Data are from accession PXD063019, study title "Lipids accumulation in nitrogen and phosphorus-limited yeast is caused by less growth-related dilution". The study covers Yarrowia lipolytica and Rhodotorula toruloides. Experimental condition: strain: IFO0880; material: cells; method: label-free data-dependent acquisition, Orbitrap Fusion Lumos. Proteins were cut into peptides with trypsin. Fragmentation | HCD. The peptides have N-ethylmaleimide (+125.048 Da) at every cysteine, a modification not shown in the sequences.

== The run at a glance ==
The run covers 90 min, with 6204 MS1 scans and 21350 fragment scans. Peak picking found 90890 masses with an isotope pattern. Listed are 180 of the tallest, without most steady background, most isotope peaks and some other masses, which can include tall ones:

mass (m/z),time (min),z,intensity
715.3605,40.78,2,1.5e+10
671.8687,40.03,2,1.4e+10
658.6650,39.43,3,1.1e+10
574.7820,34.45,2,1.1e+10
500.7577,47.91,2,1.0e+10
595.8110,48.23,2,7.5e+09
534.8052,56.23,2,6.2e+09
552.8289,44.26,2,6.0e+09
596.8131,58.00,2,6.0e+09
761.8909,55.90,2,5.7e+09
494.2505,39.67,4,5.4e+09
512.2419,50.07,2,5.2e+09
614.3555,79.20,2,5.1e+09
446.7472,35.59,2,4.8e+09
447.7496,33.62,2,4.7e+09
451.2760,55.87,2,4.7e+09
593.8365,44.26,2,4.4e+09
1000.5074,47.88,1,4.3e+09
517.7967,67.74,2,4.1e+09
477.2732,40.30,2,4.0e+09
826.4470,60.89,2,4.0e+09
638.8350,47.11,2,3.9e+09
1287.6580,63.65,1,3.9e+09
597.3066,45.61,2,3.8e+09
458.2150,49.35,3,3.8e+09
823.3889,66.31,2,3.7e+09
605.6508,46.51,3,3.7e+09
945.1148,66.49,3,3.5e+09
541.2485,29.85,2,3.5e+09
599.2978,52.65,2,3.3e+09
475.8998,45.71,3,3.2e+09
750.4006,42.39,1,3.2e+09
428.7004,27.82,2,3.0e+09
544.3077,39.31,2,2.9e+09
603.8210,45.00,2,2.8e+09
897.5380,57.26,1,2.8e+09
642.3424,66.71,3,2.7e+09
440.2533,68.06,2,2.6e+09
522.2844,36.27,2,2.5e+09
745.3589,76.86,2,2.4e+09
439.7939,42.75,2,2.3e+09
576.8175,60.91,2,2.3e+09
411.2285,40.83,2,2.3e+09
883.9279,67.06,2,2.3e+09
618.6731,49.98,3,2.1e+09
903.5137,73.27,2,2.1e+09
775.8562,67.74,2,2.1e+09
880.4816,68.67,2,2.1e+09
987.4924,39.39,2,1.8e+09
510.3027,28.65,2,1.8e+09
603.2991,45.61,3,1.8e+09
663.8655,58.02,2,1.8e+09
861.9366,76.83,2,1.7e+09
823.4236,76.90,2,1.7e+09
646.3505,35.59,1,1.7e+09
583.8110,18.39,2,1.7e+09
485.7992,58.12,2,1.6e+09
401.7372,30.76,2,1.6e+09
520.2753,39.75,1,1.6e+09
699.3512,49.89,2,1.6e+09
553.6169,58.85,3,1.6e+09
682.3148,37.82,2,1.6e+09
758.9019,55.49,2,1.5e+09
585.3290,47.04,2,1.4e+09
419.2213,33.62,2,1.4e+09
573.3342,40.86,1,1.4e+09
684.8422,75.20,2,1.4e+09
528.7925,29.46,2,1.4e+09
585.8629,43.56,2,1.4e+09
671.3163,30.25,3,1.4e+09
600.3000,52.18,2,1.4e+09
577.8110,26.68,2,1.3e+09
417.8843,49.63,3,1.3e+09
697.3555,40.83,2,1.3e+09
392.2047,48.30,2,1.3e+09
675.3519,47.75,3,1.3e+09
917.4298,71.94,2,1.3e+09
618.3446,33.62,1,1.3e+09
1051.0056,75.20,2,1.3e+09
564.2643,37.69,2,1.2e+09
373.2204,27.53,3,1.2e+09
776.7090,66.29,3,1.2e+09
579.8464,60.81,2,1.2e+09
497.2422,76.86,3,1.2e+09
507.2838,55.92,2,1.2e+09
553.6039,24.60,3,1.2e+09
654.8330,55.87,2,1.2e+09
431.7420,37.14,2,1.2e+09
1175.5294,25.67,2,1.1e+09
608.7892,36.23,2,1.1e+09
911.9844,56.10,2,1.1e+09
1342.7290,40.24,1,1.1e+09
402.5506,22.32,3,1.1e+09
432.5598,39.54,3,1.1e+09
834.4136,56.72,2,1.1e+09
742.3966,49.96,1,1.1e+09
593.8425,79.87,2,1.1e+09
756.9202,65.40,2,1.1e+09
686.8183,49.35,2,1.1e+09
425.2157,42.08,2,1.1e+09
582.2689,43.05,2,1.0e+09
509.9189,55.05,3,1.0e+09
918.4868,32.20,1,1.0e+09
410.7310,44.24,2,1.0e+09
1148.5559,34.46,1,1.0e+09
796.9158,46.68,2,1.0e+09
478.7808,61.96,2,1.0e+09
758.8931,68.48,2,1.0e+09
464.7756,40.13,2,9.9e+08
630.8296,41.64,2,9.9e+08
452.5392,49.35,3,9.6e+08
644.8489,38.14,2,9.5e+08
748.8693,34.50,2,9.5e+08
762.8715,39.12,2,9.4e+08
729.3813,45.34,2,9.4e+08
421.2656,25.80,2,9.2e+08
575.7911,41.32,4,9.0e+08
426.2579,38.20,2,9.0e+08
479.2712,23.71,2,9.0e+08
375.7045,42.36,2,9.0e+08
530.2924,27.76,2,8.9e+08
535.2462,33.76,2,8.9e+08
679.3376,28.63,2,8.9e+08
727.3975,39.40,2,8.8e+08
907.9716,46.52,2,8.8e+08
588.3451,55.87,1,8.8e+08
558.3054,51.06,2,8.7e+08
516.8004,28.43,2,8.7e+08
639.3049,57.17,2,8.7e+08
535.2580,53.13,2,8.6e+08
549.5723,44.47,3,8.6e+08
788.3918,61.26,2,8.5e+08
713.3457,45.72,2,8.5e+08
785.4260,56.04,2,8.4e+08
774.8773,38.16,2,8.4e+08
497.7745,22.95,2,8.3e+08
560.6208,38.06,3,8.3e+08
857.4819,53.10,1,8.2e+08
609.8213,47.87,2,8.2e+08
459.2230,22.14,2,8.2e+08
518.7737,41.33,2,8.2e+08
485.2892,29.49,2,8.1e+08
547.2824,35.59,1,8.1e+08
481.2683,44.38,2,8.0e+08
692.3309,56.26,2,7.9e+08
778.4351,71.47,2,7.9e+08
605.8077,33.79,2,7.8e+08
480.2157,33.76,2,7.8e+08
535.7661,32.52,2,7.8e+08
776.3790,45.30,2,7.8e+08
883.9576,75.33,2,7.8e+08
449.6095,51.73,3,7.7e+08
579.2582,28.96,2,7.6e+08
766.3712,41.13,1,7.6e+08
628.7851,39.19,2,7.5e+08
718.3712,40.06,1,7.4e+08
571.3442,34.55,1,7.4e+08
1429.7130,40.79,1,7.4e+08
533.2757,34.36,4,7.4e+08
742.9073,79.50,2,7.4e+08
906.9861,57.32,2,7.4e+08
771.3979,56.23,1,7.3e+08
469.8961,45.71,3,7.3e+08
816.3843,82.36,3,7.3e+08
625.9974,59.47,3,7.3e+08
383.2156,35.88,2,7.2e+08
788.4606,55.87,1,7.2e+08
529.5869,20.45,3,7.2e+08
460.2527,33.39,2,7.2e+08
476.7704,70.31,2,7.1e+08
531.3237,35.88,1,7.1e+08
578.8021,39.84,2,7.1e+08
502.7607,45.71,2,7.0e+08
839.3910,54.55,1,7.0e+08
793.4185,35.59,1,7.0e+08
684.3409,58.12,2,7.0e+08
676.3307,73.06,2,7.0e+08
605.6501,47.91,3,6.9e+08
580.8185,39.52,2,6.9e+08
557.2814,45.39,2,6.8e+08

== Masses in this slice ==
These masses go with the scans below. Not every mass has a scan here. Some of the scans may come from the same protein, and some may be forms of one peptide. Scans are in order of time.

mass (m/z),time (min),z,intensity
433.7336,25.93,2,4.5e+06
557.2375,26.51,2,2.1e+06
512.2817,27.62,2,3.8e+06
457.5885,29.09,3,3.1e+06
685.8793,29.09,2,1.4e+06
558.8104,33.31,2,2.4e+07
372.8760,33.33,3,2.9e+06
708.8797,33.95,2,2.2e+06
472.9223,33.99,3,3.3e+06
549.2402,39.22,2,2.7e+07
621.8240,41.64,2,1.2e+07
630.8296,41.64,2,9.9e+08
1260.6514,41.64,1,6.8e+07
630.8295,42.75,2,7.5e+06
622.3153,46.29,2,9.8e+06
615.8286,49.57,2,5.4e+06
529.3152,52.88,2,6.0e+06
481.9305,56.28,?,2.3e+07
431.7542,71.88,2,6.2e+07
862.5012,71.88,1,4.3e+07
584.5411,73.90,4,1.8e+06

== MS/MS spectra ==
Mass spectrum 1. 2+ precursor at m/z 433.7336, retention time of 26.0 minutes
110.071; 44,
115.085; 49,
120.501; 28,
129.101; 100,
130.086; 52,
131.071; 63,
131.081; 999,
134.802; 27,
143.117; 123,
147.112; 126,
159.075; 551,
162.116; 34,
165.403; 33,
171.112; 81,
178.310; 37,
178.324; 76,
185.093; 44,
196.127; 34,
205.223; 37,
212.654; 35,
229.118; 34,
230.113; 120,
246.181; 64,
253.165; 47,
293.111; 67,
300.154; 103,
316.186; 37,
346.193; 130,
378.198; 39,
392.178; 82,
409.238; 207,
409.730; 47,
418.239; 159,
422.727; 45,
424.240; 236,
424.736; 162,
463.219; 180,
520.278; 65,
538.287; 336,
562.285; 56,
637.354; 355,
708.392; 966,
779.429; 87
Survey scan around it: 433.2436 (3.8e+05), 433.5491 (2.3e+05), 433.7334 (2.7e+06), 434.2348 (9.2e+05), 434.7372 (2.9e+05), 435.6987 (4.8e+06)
What each peak is: a2 at 131.081, y6 at 708.392, b2 at 159.075, y5 at 637.354, y4 at 538.287, int AVEY at 463.219, y1 at 147.112, int AV-28 at 143.117, b3 at 230.113, int AVE at 300.154, y1-18 at 129.101, y7 at 779.429, int VEY at 392.178, int AV at 171.112, int EY at 293.111, y4-18 at 520.278, y2 at 246.181, y1-17 at 130.086, int VE at 229.118
Likeliest peptide: SAAVEYVK
Match confidence: very strong, 99%
Other candidates: none
Source protein: Aminoimidazole ribonucleotide synthetase (FGENESH: predicted gene_5.449, A0A0K3CDP7)

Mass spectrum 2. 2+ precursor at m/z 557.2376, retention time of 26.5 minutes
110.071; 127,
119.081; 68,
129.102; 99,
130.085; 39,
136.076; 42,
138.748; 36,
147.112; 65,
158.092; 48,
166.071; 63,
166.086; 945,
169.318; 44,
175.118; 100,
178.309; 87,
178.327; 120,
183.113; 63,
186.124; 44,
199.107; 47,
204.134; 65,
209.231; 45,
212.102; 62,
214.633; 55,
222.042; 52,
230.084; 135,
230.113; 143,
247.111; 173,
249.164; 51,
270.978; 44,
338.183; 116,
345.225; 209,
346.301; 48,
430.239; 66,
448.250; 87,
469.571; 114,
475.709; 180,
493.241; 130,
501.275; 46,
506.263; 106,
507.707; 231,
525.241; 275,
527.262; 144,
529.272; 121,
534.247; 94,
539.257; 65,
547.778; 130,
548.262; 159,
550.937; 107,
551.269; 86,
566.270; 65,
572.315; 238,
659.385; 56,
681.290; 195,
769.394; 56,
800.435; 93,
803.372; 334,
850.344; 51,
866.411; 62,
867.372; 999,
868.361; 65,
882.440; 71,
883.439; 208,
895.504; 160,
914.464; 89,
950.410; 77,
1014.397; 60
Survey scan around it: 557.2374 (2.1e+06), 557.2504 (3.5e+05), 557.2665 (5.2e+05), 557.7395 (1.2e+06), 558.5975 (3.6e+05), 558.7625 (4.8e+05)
What each peak is: y7 at 867.372, y7-64 at 803.372, p-64^2 at 525.241, y8^2 at 507.707, y6 at 681.290, y8-64^2 at 475.709, b2 at 247.111, y1-18 at 129.102, y8-64 at 950.410, y1 at 147.112, y2 at 204.134, y5 at 566.270, b2-64 at 183.113, y8 at 1014.397, y7-17 at 850.344, y2-18 at 186.124, y1-17 at 130.085
Likeliest peptide: VM(+15.99)WDM(+15.99)NTGK
Match confidence: very strong, 99%
Other candidates: none
Source protein: Polyadenylate-binding protein (Rt10032_c11g4477, A0A511KJB6)

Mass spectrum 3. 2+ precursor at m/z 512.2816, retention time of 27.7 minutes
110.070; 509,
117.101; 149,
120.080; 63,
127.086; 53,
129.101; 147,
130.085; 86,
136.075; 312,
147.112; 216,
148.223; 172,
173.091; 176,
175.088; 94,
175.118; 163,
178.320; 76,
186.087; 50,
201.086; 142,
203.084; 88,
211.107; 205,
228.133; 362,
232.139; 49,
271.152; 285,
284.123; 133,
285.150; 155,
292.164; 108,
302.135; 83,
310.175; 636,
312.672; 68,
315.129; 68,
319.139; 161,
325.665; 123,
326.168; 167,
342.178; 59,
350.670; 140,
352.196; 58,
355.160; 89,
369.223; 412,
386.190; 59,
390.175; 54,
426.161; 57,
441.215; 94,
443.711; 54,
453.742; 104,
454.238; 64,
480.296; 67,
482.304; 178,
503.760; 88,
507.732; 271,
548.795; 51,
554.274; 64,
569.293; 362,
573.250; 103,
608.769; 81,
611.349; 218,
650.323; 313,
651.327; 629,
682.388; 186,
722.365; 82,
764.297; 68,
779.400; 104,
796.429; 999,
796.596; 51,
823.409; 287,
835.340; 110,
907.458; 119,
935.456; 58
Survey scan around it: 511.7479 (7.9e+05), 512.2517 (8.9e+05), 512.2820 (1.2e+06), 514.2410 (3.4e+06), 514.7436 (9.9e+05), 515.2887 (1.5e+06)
What each peak is: y7 at 796.429, y3 at 369.223, b2 at 228.133, y5 at 611.349, b2-17 at 211.107, y6 at 682.388, y4 at 482.304, y1 at 175.118, y8-17 at 907.458, y7-17 at 779.400, y8-18^2 at 453.742, p-17^2 at 503.760, int NAE at 315.129, y8-17^2 at 454.238, b3 at 342.178, y3-17 at 352.196
Likeliest peptide: VQNAELPPR
Match confidence: very strong, 98%
Other candidates: none
Source protein: RHTO0S14e00804g1_1 (RHTO0S_14e00804g, A0A061BJN1)

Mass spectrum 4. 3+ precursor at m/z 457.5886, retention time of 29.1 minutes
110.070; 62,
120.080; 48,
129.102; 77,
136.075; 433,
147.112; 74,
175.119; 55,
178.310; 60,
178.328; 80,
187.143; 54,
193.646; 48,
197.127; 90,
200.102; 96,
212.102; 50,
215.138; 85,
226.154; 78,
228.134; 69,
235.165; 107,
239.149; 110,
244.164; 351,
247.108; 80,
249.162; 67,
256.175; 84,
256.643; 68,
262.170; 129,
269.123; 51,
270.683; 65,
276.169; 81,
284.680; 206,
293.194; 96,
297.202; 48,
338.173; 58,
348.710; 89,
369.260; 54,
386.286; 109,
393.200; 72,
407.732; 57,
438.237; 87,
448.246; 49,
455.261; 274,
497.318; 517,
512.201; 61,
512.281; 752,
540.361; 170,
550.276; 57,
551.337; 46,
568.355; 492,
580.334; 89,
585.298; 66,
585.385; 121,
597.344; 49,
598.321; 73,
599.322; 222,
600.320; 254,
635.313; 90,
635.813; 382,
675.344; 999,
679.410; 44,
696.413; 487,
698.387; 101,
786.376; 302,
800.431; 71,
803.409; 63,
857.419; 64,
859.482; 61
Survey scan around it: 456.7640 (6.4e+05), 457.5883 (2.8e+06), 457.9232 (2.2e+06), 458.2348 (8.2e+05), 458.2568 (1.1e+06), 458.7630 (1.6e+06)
What each peak is: y6 at 675.344, y5 at 512.281, b4 at 497.318, b5 at 568.355, b6 at 696.413, imm Y at 136.075, y2 at 244.164, y7-17 at 786.376, y4 at 455.261, b5^2 at 284.680, a5 at 540.361, b2-17 at 239.149, int QA at 200.102, b6^2 at 348.710, y4-17 at 438.237, b2 at 256.175, b5-17^2 at 276.169, y2-18 at 226.154, y1-18 at 129.102, y1 at 147.112, y4^2 at 228.134, y5^2 at 256.643, b4^2 at 249.162, y8-17 at 857.419, y7 at 803.409, b7 at 859.482, y6^2 at 338.173, b3 at 369.260, int GPN at 269.123, int PN at 212.102, b2-17^2 at 120.080
Likeliest peptide: VRLQAQYGPNPK
Match confidence: very strong, 99%
Other candidates: none
Source protein: RHTO0S14e00804g1_1 (RHTO0S_14e00804g, A0A061BJN1)

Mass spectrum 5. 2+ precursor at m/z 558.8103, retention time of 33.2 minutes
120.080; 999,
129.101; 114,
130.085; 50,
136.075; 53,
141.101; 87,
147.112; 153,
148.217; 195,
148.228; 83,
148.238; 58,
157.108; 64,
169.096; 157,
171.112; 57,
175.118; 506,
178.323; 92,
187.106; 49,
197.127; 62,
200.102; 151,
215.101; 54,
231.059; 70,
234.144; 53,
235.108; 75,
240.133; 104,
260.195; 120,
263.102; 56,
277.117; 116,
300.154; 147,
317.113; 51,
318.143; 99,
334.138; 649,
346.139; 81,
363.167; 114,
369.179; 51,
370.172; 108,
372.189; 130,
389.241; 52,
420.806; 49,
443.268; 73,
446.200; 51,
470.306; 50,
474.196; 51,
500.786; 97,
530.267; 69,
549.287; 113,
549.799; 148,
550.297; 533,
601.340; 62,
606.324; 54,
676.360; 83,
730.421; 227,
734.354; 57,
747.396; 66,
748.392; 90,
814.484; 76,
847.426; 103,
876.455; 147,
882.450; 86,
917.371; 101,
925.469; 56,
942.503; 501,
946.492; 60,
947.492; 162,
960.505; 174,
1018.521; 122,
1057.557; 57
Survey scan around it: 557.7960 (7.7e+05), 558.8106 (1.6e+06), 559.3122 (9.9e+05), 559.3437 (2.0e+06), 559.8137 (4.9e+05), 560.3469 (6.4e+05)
What each peak is: p-17^2 at 550.297, y1 at 175.118, b8 at 942.503, b6 at 730.421, y8 at 960.505, p-18^2 at 549.799, y3-17 at 370.172, y7 at 847.426, y1-18 at 157.108, b8-17 at 925.469, imm Y at 136.075, b4 at 470.306
Likeliest peptide: RLISPYPDR
Match confidence: strong, 95%
Other candidates: none
Source protein: RHTO0S14e00804g1_1 (RHTO0S_14e00804g, A0A061BJN1)

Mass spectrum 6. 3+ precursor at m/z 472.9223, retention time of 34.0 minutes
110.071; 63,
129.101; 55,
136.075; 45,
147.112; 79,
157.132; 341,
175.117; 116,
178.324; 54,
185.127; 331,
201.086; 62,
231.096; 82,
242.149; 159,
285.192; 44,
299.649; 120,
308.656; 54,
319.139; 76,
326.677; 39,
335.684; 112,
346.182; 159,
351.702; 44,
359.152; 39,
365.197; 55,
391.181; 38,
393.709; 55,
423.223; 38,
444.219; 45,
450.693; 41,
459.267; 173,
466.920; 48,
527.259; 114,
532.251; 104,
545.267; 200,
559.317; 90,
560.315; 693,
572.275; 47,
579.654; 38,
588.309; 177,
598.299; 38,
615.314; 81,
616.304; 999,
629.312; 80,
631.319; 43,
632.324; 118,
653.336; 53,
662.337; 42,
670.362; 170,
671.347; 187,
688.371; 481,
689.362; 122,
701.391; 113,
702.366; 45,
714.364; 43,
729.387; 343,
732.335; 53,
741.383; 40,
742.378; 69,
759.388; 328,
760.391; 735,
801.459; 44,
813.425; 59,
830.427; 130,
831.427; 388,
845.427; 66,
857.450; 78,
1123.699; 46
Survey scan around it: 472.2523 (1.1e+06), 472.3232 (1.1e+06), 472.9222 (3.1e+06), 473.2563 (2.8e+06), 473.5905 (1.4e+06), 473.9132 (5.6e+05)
What each peak is: b6 at 616.304, y5 at 560.315, y6 at 688.371, b7 at 729.387, int AL-28 at 157.132, int AL at 185.127, b5 at 545.267, y6-17 at 671.347, a6 at 588.309, y4 at 459.267, y6-18 at 670.362, int LQ at 242.149, y3 at 346.182, b6-18^2 at 299.649, y1 at 175.117, b5-18 at 527.259, a7 at 701.391, y6-18^2 at 335.684, int ET at 231.096, b8 at 857.450, int AE at 201.086, b7^2 at 365.197, b6^2 at 308.656, p-18^3 at 466.920, b4 at 444.219, y7 at 801.459, b6-18 at 598.299
Likeliest peptide: RSAETALQTLNGR
Match confidence: very strong, 99%
Other candidates: none
Source protein: Polyadenylate-binding protein (Rt10032_c11g4477, A0A511KJB6)

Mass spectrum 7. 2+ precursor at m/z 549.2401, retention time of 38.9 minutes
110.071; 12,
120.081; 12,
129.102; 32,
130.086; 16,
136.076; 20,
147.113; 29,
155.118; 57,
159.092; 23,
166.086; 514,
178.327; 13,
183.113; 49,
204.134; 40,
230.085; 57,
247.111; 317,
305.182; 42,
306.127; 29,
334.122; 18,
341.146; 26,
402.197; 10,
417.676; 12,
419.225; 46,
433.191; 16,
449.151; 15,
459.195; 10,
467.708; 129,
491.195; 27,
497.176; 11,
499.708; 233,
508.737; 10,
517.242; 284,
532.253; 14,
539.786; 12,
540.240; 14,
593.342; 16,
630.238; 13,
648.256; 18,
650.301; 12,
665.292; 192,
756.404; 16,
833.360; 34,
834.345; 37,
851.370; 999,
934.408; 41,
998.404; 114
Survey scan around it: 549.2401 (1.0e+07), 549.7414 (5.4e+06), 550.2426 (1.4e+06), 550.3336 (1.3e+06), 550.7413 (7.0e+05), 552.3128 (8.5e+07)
Relative to scan 2, this peptide measures about 16.00 Da lighter. Shared peaks include scan 2's b2, y1 and y2. Shifted by that mass, divided by the ion's charge: that scan's y6 to 665.292, y7 to 851.370, y8 to 998.404, y8^2 to 499.708.
What each peak is: y7 at 851.370, b2 at 247.111, p-64^2 at 517.242, y8^2 at 499.708, y6 at 665.292, y8-64^2 at 467.708, y8 at 998.404, b2-64 at 183.113, y4 at 419.225, y3 at 305.182, y8-64 at 934.408, y2 at 204.134, y7-17 at 834.345, y7-18 at 833.360, y1-18 at 129.102, y1 at 147.113, int M(+15.99)W-28 at 306.127, y8-17^2 at 491.195, imm W at 159.092, int M(+15.99)W at 334.122, b3 at 433.191, y1-17 at 130.086, int M(+15.99)WD at 449.151, y5-18 at 532.253, p-18^2 at 540.240, y7-17^2 at 417.676, y4-17 at 402.197
Likeliest peptide: VM(+15.99)WDMNTGK
Match confidence: very strong, 99%
Other candidates: none
Source protein: Polyadenylate-binding protein (Rt10032_c11g4477, A0A511KJB6)

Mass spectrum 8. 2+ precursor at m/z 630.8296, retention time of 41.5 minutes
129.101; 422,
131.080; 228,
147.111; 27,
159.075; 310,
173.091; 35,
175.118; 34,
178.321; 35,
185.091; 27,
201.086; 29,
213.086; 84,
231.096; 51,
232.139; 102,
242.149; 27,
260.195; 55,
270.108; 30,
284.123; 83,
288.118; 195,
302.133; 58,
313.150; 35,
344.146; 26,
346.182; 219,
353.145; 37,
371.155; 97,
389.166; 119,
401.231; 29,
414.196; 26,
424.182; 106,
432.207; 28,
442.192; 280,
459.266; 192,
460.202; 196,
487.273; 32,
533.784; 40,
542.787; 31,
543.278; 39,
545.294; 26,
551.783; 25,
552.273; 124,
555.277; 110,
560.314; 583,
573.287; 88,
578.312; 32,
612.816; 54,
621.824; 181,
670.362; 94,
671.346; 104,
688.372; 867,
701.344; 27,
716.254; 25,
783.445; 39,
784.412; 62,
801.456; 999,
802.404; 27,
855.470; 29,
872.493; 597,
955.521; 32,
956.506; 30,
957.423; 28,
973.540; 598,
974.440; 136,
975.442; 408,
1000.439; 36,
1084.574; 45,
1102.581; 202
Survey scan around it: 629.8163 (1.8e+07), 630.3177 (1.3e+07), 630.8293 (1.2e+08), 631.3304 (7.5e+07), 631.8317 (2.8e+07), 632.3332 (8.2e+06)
Against scan 6, this peptide measures about 156.10 Da lighter. Shared peaks include that scan's y1, y3, y4, y5, y6 and y7. Moved by the same mass: scan 6's b4 to 288.118 (b3 here), b5 to 389.166 (b4 here), b6 to 460.202 (b5 here), b7 to 573.287 (b6 here), b8 to 701.344 (b7 here).
What each peak is: y7 at 801.456, y6 at 688.372, y9 at 973.540, y8 at 872.493, y5 at 560.314, b2 at 159.075, b5-18 at 442.192, a2 at 131.080, y3 at 346.182, y10 at 1102.581, b5 at 460.202, b3 at 288.118, y4 at 459.266, p-18^2 at 621.824, b4 at 389.166, b6-18 at 555.277, y6-17 at 671.346, y2 at 232.139, b4-18 at 371.155, y6-18 at 670.362, b6 at 573.287, int ET-18 at 213.086, int AET-18 at 284.123, int AET at 302.133, int ET at 231.096, y10-18 at 1084.574, y7-18 at 783.445, int TA at 173.091, y1 at 175.118, y9^2 at 487.273, y9-18 at 955.521, y11-18^2 at 578.312, y10-18^2 at 542.787, b3-18 at 270.108, y9-17 at 956.506, y7^2 at 401.231, y8-17 at 855.470, int AE at 201.086, a5 at 432.207, int LQ at 242.149, b7 at 701.344, a6 at 545.294
Likeliest peptide: SAETALQTLNGR
Match confidence: very strong, 99%
Other candidates: none
Source protein: Polyadenylate-binding protein (Rt10032_c11g4477, A0A511KJB6)

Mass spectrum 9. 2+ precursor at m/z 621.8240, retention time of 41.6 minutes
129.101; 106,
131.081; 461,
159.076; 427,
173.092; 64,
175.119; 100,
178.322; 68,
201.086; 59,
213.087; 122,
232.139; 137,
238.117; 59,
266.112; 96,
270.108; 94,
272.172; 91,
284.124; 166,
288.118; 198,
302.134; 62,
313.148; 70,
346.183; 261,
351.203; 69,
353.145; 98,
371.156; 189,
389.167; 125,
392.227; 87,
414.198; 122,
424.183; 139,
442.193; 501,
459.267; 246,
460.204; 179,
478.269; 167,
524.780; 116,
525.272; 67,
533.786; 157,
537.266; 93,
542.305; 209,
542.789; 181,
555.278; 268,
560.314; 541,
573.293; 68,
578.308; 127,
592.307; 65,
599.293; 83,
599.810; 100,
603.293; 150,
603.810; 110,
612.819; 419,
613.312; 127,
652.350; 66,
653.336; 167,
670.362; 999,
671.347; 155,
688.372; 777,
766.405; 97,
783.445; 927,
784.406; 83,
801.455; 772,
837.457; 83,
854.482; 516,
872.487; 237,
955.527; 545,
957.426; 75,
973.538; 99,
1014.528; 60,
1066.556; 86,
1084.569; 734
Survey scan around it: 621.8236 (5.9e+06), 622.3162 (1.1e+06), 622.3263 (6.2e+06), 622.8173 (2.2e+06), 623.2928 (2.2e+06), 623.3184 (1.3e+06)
Compared with scan 8, the neutral mass is about 18.01 Da lighter. Shared peaks include scan 8's b2, b3, b4, b5, y1, y2, y3 and y4. Shifted by that mass, divided by the ion's charge: scan 8's y5 to 542.305, y6 to 670.362, y7 to 783.445, y7^2 to 392.227, y8 to 854.482.
What each peak is: y6 at 670.362, y7 at 783.445, y10 at 1084.569, y9 at 955.527, y8 at 854.482, b5-18 at 442.193, a2 at 131.081, b2 at 159.076, p-18^2 at 612.819, b6-18 at 555.278, y3 at 346.183, y4 at 459.267, y5 at 542.305, b3 at 288.118, b4-18 at 371.156, y10^2 at 542.789, b5 at 460.204, y9^2 at 478.269, y6-17 at 653.336, int AET-18 at 284.124, y10-18^2 at 533.786, y2 at 232.139, y11^2 at 578.308, p-17^2 at 613.312, b4 at 389.167, y1 at 175.119, b3-18 at 270.108, y7^2 at 392.227, y10-18 at 1066.556, y8-17 at 837.457, y5-17 at 525.272, y6-18 at 652.350, int TA at 173.092, int AET at 302.134, int AE at 201.086
Likeliest peptide: SAETALQT(-18.01)LNGR
Match confidence: moderate, 80%
Other candidates: none
Source protein: Polyadenylate-binding protein (Rt10032_c11g4477, A0A511KJB6), if the peptide is right

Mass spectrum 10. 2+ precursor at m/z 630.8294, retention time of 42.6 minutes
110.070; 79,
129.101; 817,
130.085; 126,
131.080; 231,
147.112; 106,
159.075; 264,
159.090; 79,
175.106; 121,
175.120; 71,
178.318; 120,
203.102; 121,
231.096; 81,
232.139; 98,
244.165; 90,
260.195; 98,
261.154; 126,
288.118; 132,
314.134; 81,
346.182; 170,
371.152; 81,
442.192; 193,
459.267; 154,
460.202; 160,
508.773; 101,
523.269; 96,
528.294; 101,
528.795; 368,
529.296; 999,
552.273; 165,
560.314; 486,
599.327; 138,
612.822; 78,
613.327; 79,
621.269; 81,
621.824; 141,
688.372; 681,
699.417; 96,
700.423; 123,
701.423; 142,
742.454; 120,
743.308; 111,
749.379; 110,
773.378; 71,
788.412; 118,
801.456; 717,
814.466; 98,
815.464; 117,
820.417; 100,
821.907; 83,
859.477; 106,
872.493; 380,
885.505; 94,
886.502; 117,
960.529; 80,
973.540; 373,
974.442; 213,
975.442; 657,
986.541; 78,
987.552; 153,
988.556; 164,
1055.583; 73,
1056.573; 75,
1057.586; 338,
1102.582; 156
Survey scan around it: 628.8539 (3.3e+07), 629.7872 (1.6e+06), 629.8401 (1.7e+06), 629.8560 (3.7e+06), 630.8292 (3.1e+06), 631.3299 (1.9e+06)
The same precursor as scan 8. Shared peaks include scan 8's y3, y4, y5, y6, y7, y8, y9 and y10.
What each peak is: y7 at 801.456, y6 at 688.372, y5 at 560.314, y8 at 872.493, y9 at 973.540, b2 at 159.075, a2 at 131.080, b5-18 at 442.192, y3 at 346.182, b5 at 460.202, y10 at 1102.582, y4 at 459.267, p-18^2 at 621.824, b3 at 288.118, y2 at 232.139, b4-18 at 371.152, y1 at 175.120
Likeliest peptide: SAETALQTLNGR
Match confidence: very strong, 99%
Other candidates: none
Source protein: Polyadenylate-binding protein (Rt10032_c11g4477, A0A511KJB6)

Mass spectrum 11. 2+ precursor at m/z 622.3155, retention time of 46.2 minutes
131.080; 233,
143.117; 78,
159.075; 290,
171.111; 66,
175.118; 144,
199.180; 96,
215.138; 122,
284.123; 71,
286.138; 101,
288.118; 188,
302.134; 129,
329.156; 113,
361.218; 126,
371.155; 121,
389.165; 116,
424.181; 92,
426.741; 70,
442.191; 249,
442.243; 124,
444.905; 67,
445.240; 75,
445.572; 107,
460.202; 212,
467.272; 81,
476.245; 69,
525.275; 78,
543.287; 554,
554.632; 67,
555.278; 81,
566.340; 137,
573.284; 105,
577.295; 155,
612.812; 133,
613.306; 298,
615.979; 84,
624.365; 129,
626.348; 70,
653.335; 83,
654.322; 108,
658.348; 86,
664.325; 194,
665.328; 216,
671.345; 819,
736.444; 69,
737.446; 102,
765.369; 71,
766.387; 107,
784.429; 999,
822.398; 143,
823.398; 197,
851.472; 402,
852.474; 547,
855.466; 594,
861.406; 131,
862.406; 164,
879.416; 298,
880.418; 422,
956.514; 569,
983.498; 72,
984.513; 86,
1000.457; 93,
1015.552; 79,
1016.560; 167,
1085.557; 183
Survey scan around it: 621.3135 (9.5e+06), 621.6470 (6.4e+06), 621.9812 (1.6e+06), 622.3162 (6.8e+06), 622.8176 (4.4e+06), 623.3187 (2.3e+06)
Against scan 10, the neutral mass is about 17.03 Da lighter. Recurring here: that scan's b2, b3, b5 and y1. Shifted by that mass: scan 10's y3 to 329.156, y4 to 442.243, y5 to 543.287, y6 to 671.345, y7 to 784.429.
What each peak is: y7 at 784.429, y6 at 671.345, y8 at 855.466, y9 at 956.514, y5 at 543.287, p-18^2 at 613.306, b2 at 159.075, b5-18 at 442.191, a2 at 131.080, b5 at 460.202, b3 at 288.118, y10 at 1085.557, y1 at 175.118, int AET at 302.134, y4 at 442.243, int TL at 215.138, b4-18 at 371.155, b4 at 389.165, y3 at 329.156, y6-17 at 654.322, b6 at 573.284, y6-18 at 653.335, b6-18 at 555.278, y5-18 at 525.275, int AET-18 at 284.123
Likeliest peptide: SAETALQTLN(-17.03)GR
Match confidence: moderate, 70%
Other candidates: none
Source protein: Polyadenylate-binding protein (Rt10032_c11g4477, A0A511KJB6), if the peptide is right

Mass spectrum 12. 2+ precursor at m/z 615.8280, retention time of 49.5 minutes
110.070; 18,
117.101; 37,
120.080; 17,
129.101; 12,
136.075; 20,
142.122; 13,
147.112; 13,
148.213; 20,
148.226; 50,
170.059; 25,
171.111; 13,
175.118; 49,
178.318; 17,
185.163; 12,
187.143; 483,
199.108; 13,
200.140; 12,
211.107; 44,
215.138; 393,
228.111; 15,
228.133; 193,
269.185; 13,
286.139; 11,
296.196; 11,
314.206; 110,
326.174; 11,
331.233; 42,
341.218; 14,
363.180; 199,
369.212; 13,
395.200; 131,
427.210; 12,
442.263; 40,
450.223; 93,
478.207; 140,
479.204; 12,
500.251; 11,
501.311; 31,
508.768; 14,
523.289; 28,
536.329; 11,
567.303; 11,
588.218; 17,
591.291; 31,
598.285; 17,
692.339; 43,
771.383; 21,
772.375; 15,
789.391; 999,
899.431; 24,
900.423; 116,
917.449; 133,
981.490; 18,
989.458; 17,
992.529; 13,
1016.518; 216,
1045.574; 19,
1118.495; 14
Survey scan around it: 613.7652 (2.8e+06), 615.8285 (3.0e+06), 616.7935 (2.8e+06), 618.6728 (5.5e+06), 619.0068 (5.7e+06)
What each peak is: y7 at 789.391, a2 at 187.143, b2 at 215.138, y9 at 1016.518, y3 at 363.180, int VQ at 228.133, y4 at 478.207, y8 at 917.449, y7^2 at 395.200, y8-17 at 900.423, b3 at 314.206, y8-18^2 at 450.223, y1 at 175.118, y6 at 692.339, b4 at 442.263, y5 at 591.291, y8-18 at 899.431, y7-18 at 771.383, int IVQ at 341.218, int PT-28 at 171.111, int PT at 199.108, int VQ-28 at 200.140, int IDG at 286.139, y9-17^2 at 500.251, b3-18 at 296.196
Likeliest peptide: TIVQPTIDGMR
Match confidence: very strong, 99%
Other candidates: none
Source protein: Aminoimidazole ribonucleotide synthetase (FGENESH: predicted gene_5.449, A0A0K3CDP7)

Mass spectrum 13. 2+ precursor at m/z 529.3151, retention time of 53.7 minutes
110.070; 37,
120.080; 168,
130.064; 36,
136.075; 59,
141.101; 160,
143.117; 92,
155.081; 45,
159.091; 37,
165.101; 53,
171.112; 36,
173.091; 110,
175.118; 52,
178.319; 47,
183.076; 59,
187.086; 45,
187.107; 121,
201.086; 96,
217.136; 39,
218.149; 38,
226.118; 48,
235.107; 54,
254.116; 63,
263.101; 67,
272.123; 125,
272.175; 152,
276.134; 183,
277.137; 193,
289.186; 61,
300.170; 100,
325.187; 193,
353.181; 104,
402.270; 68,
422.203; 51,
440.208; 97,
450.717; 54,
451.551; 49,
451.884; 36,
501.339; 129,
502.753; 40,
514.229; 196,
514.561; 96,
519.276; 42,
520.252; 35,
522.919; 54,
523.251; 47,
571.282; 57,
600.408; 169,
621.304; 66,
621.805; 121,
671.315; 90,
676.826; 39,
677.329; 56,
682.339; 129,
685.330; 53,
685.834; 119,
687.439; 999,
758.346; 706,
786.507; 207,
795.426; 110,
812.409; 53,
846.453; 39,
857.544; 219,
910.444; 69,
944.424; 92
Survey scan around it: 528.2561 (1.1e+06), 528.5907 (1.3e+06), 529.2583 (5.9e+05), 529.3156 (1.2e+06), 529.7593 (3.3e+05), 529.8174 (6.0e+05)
What each peak is: y7 at 687.439, y9 at 857.544, y8 at 786.507, y6 at 600.408, y5 at 501.339, b3 at 272.123, a2 at 173.091, b4-18 at 353.181, b5-18 at 440.208, b2 at 201.086, y4 at 402.270, b3-18 at 254.116, y3 at 289.186, b2-18 at 183.076, y2 at 218.149
Likeliest peptide: EAAVSVVLAAK
Match confidence: very strong, 99%
Other candidates: none
Source protein: Aminoimidazole ribonucleotide synthetase (FGENESH: predicted gene_5.449, A0A0K3CDP7)

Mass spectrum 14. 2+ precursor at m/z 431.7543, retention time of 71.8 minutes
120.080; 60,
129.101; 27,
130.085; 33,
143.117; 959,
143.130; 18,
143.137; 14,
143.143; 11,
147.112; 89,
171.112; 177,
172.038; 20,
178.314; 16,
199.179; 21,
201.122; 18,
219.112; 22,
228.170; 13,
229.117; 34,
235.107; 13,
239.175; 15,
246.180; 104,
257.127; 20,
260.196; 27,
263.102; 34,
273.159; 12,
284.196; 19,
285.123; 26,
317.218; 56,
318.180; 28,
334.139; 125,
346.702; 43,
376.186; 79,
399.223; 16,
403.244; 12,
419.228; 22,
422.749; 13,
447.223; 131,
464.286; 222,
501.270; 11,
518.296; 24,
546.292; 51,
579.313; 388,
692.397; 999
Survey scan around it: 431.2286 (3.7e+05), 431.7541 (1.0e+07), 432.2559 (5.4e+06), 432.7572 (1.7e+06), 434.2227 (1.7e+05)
What each peak is: y6 at 692.397, a2 at 143.117, y5 at 579.313, y4 at 464.286, b2 at 171.112, int LDFA at 447.223, int DFA at 334.139, y2 at 246.180, y1 at 147.112, int LDF at 376.186, imm F at 120.080, y3 at 317.218, b5 at 546.292, y6^2 at 346.702, int LD at 229.117, int DF at 263.102, y1-17 at 130.085, int FAV at 318.180, y1-18 at 129.101, a5 at 518.296, int FA at 219.112, b3 at 284.196, int LD-28 at 201.122, b4 at 399.223, int DF-28 at 235.107, y2-18 at 228.170, p-18^2 at 422.749, y7^2 at 403.244
Likeliest peptide: GLLDFAVK
Match confidence: very strong, 99%
Other candidates: none
Source protein: Aminoimidazole ribonucleotide synthetase (FGENESH: predicted gene_5.449, A0A0K3CDP7)

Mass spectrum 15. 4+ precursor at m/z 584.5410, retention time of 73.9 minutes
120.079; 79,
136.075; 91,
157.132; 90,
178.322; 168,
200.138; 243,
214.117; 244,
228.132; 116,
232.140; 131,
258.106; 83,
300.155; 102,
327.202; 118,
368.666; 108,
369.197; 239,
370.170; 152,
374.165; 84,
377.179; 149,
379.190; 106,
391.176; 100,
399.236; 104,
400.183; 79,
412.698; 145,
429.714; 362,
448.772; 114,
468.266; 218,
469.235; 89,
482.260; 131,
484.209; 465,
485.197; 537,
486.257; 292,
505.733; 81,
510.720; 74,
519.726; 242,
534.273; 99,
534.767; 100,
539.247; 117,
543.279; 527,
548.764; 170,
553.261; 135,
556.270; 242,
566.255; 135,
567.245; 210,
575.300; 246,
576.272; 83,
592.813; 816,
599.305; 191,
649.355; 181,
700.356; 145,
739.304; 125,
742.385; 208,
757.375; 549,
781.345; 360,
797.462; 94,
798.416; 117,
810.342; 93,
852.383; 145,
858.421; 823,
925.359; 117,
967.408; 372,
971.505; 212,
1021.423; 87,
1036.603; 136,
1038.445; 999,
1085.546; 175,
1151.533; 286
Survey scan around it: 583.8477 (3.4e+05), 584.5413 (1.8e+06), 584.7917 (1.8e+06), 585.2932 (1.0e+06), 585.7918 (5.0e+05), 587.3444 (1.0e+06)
What each peak is: b10 at 1038.445, y8 at 858.421, y11^2 at 592.813, y7 at 757.375, y10^2 at 543.279, b9^2 at 484.209, b9 at 967.408, y8^2 at 429.714, b7 at 781.345, y9^2 at 486.257, b11 at 1151.533, int VN at 214.117, int NL-28 at 200.138, y21^4 at 556.270, b10^2 at 519.726, y3 at 369.197, y4 at 468.266, y9 at 971.505, y14^2 at 742.385, y5 at 599.305, y12^2 at 649.355, y10 at 1085.546, y6 at 700.356, b8 at 852.383, y2 at 232.140, int IVN at 327.202, int NL at 228.132, y7^2 at 379.190, y5^2 at 300.155, b7^2 at 391.176, y10-17^2 at 534.767, y10-18^2 at 534.273, b10-17 at 1021.423, int AAN(+0.98) at 258.106, b11^2 at 576.272, b10-18^2 at 510.720
Likeliest peptide: LDTHENAAN(+0.98)AIVNLTGTMVHGR
Match confidence: very strong, 99%
Other candidates: none
Source protein: Polyadenylate-binding protein (Rt10032_c11g4477, A0A511KJB6)

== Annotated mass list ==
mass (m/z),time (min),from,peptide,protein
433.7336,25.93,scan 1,SAAVEYVK,Aminoimidazole ribonucleotide synthetase (A0A0K3CDP7)
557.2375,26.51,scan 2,VM(+15.99)WDM(+15.99)NTGK,Polyadenylate-binding protein (A0A511KJB6)
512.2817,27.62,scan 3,VQNAELPPR,RHTO0S14e00804g1_1 (A0A061BJN1)
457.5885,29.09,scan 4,VRLQAQYGPNPK,RHTO0S14e00804g1_1 (A0A061BJN1)
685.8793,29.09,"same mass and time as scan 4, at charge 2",VRLQAQYGPNPK,RHTO0S14e00804g1_1 (A0A061BJN1)
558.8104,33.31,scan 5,RLISPYPDR,RHTO0S14e00804g1_1 (A0A061BJN1)
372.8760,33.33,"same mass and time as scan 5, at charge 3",RLISPYPDR,RHTO0S14e00804g1_1 (A0A061BJN1)
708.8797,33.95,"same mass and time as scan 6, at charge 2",RSAETALQTLNGR,Polyadenylate-binding protein (A0A511KJB6)
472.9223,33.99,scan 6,RSAETALQTLNGR,Polyadenylate-binding protein (A0A511KJB6)
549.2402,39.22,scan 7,VM(+15.99)WDMNTGK,Polyadenylate-binding protein (A0A511KJB6)
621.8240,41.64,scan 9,SAETALQT(-18.01)LNGR (uncertain),"Polyadenylate-binding protein (A0A511KJB6), if the peptide is right"
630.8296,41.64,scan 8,SAETALQTLNGR,Polyadenylate-binding protein (A0A511KJB6)
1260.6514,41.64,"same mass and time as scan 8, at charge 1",SAETALQTLNGR,Polyadenylate-binding protein (A0A511KJB6)
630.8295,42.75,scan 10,SAETALQTLNGR,Polyadenylate-binding protein (A0A511KJB6)
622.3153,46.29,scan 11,SAETALQTLN(-17.03)GR (uncertain),"Polyadenylate-binding protein (A0A511KJB6), if the peptide is right"
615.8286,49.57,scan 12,TIVQPTIDGMR,Aminoimidazole ribonucleotide synthetase (A0A0K3CDP7)
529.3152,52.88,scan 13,EAAVSVVLAAK,Aminoimidazole ribonucleotide synthetase (A0A0K3CDP7)
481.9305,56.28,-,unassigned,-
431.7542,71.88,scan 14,GLLDFAVK,Aminoimidazole ribonucleotide synthetase (A0A0K3CDP7)
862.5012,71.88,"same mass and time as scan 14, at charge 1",GLLDFAVK,Aminoimidazole ribonucleotide synthetase (A0A0K3CDP7)
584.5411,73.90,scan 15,LDTHENAAN(+0.98)AIVNLTGTMVHGR,Polyadenylate-binding protein (A0A511KJB6)

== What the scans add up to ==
- Scans 1, 12, 13 and 14: 4 peptides of Aminoimidazole ribonucleotide synthetase (FGENESH: predicted gene_5.449, A0A0K3CDP7). These scans cover residues 67-74, 141-148, 262-272 and 342-352 of its 796 residues.
- Scans 2, 6, 7, 8, 10 and 15: 4 peptides of Polyadenylate-binding protein (Rt10032_c11g4477, A0A511KJB6). These scans cover residues 81-93, 151-159 and 285-306 of its 406 residues. Scans 9 and 11 may belong here too.
- Scans 3, 4 and 5: 3 peptides of RHTO0S14e00804g1_1 (RHTO0S_14e00804g, A0A061BJN1). These scans cover residues 101-109, 138-149 and 236-244 of its 300 residues.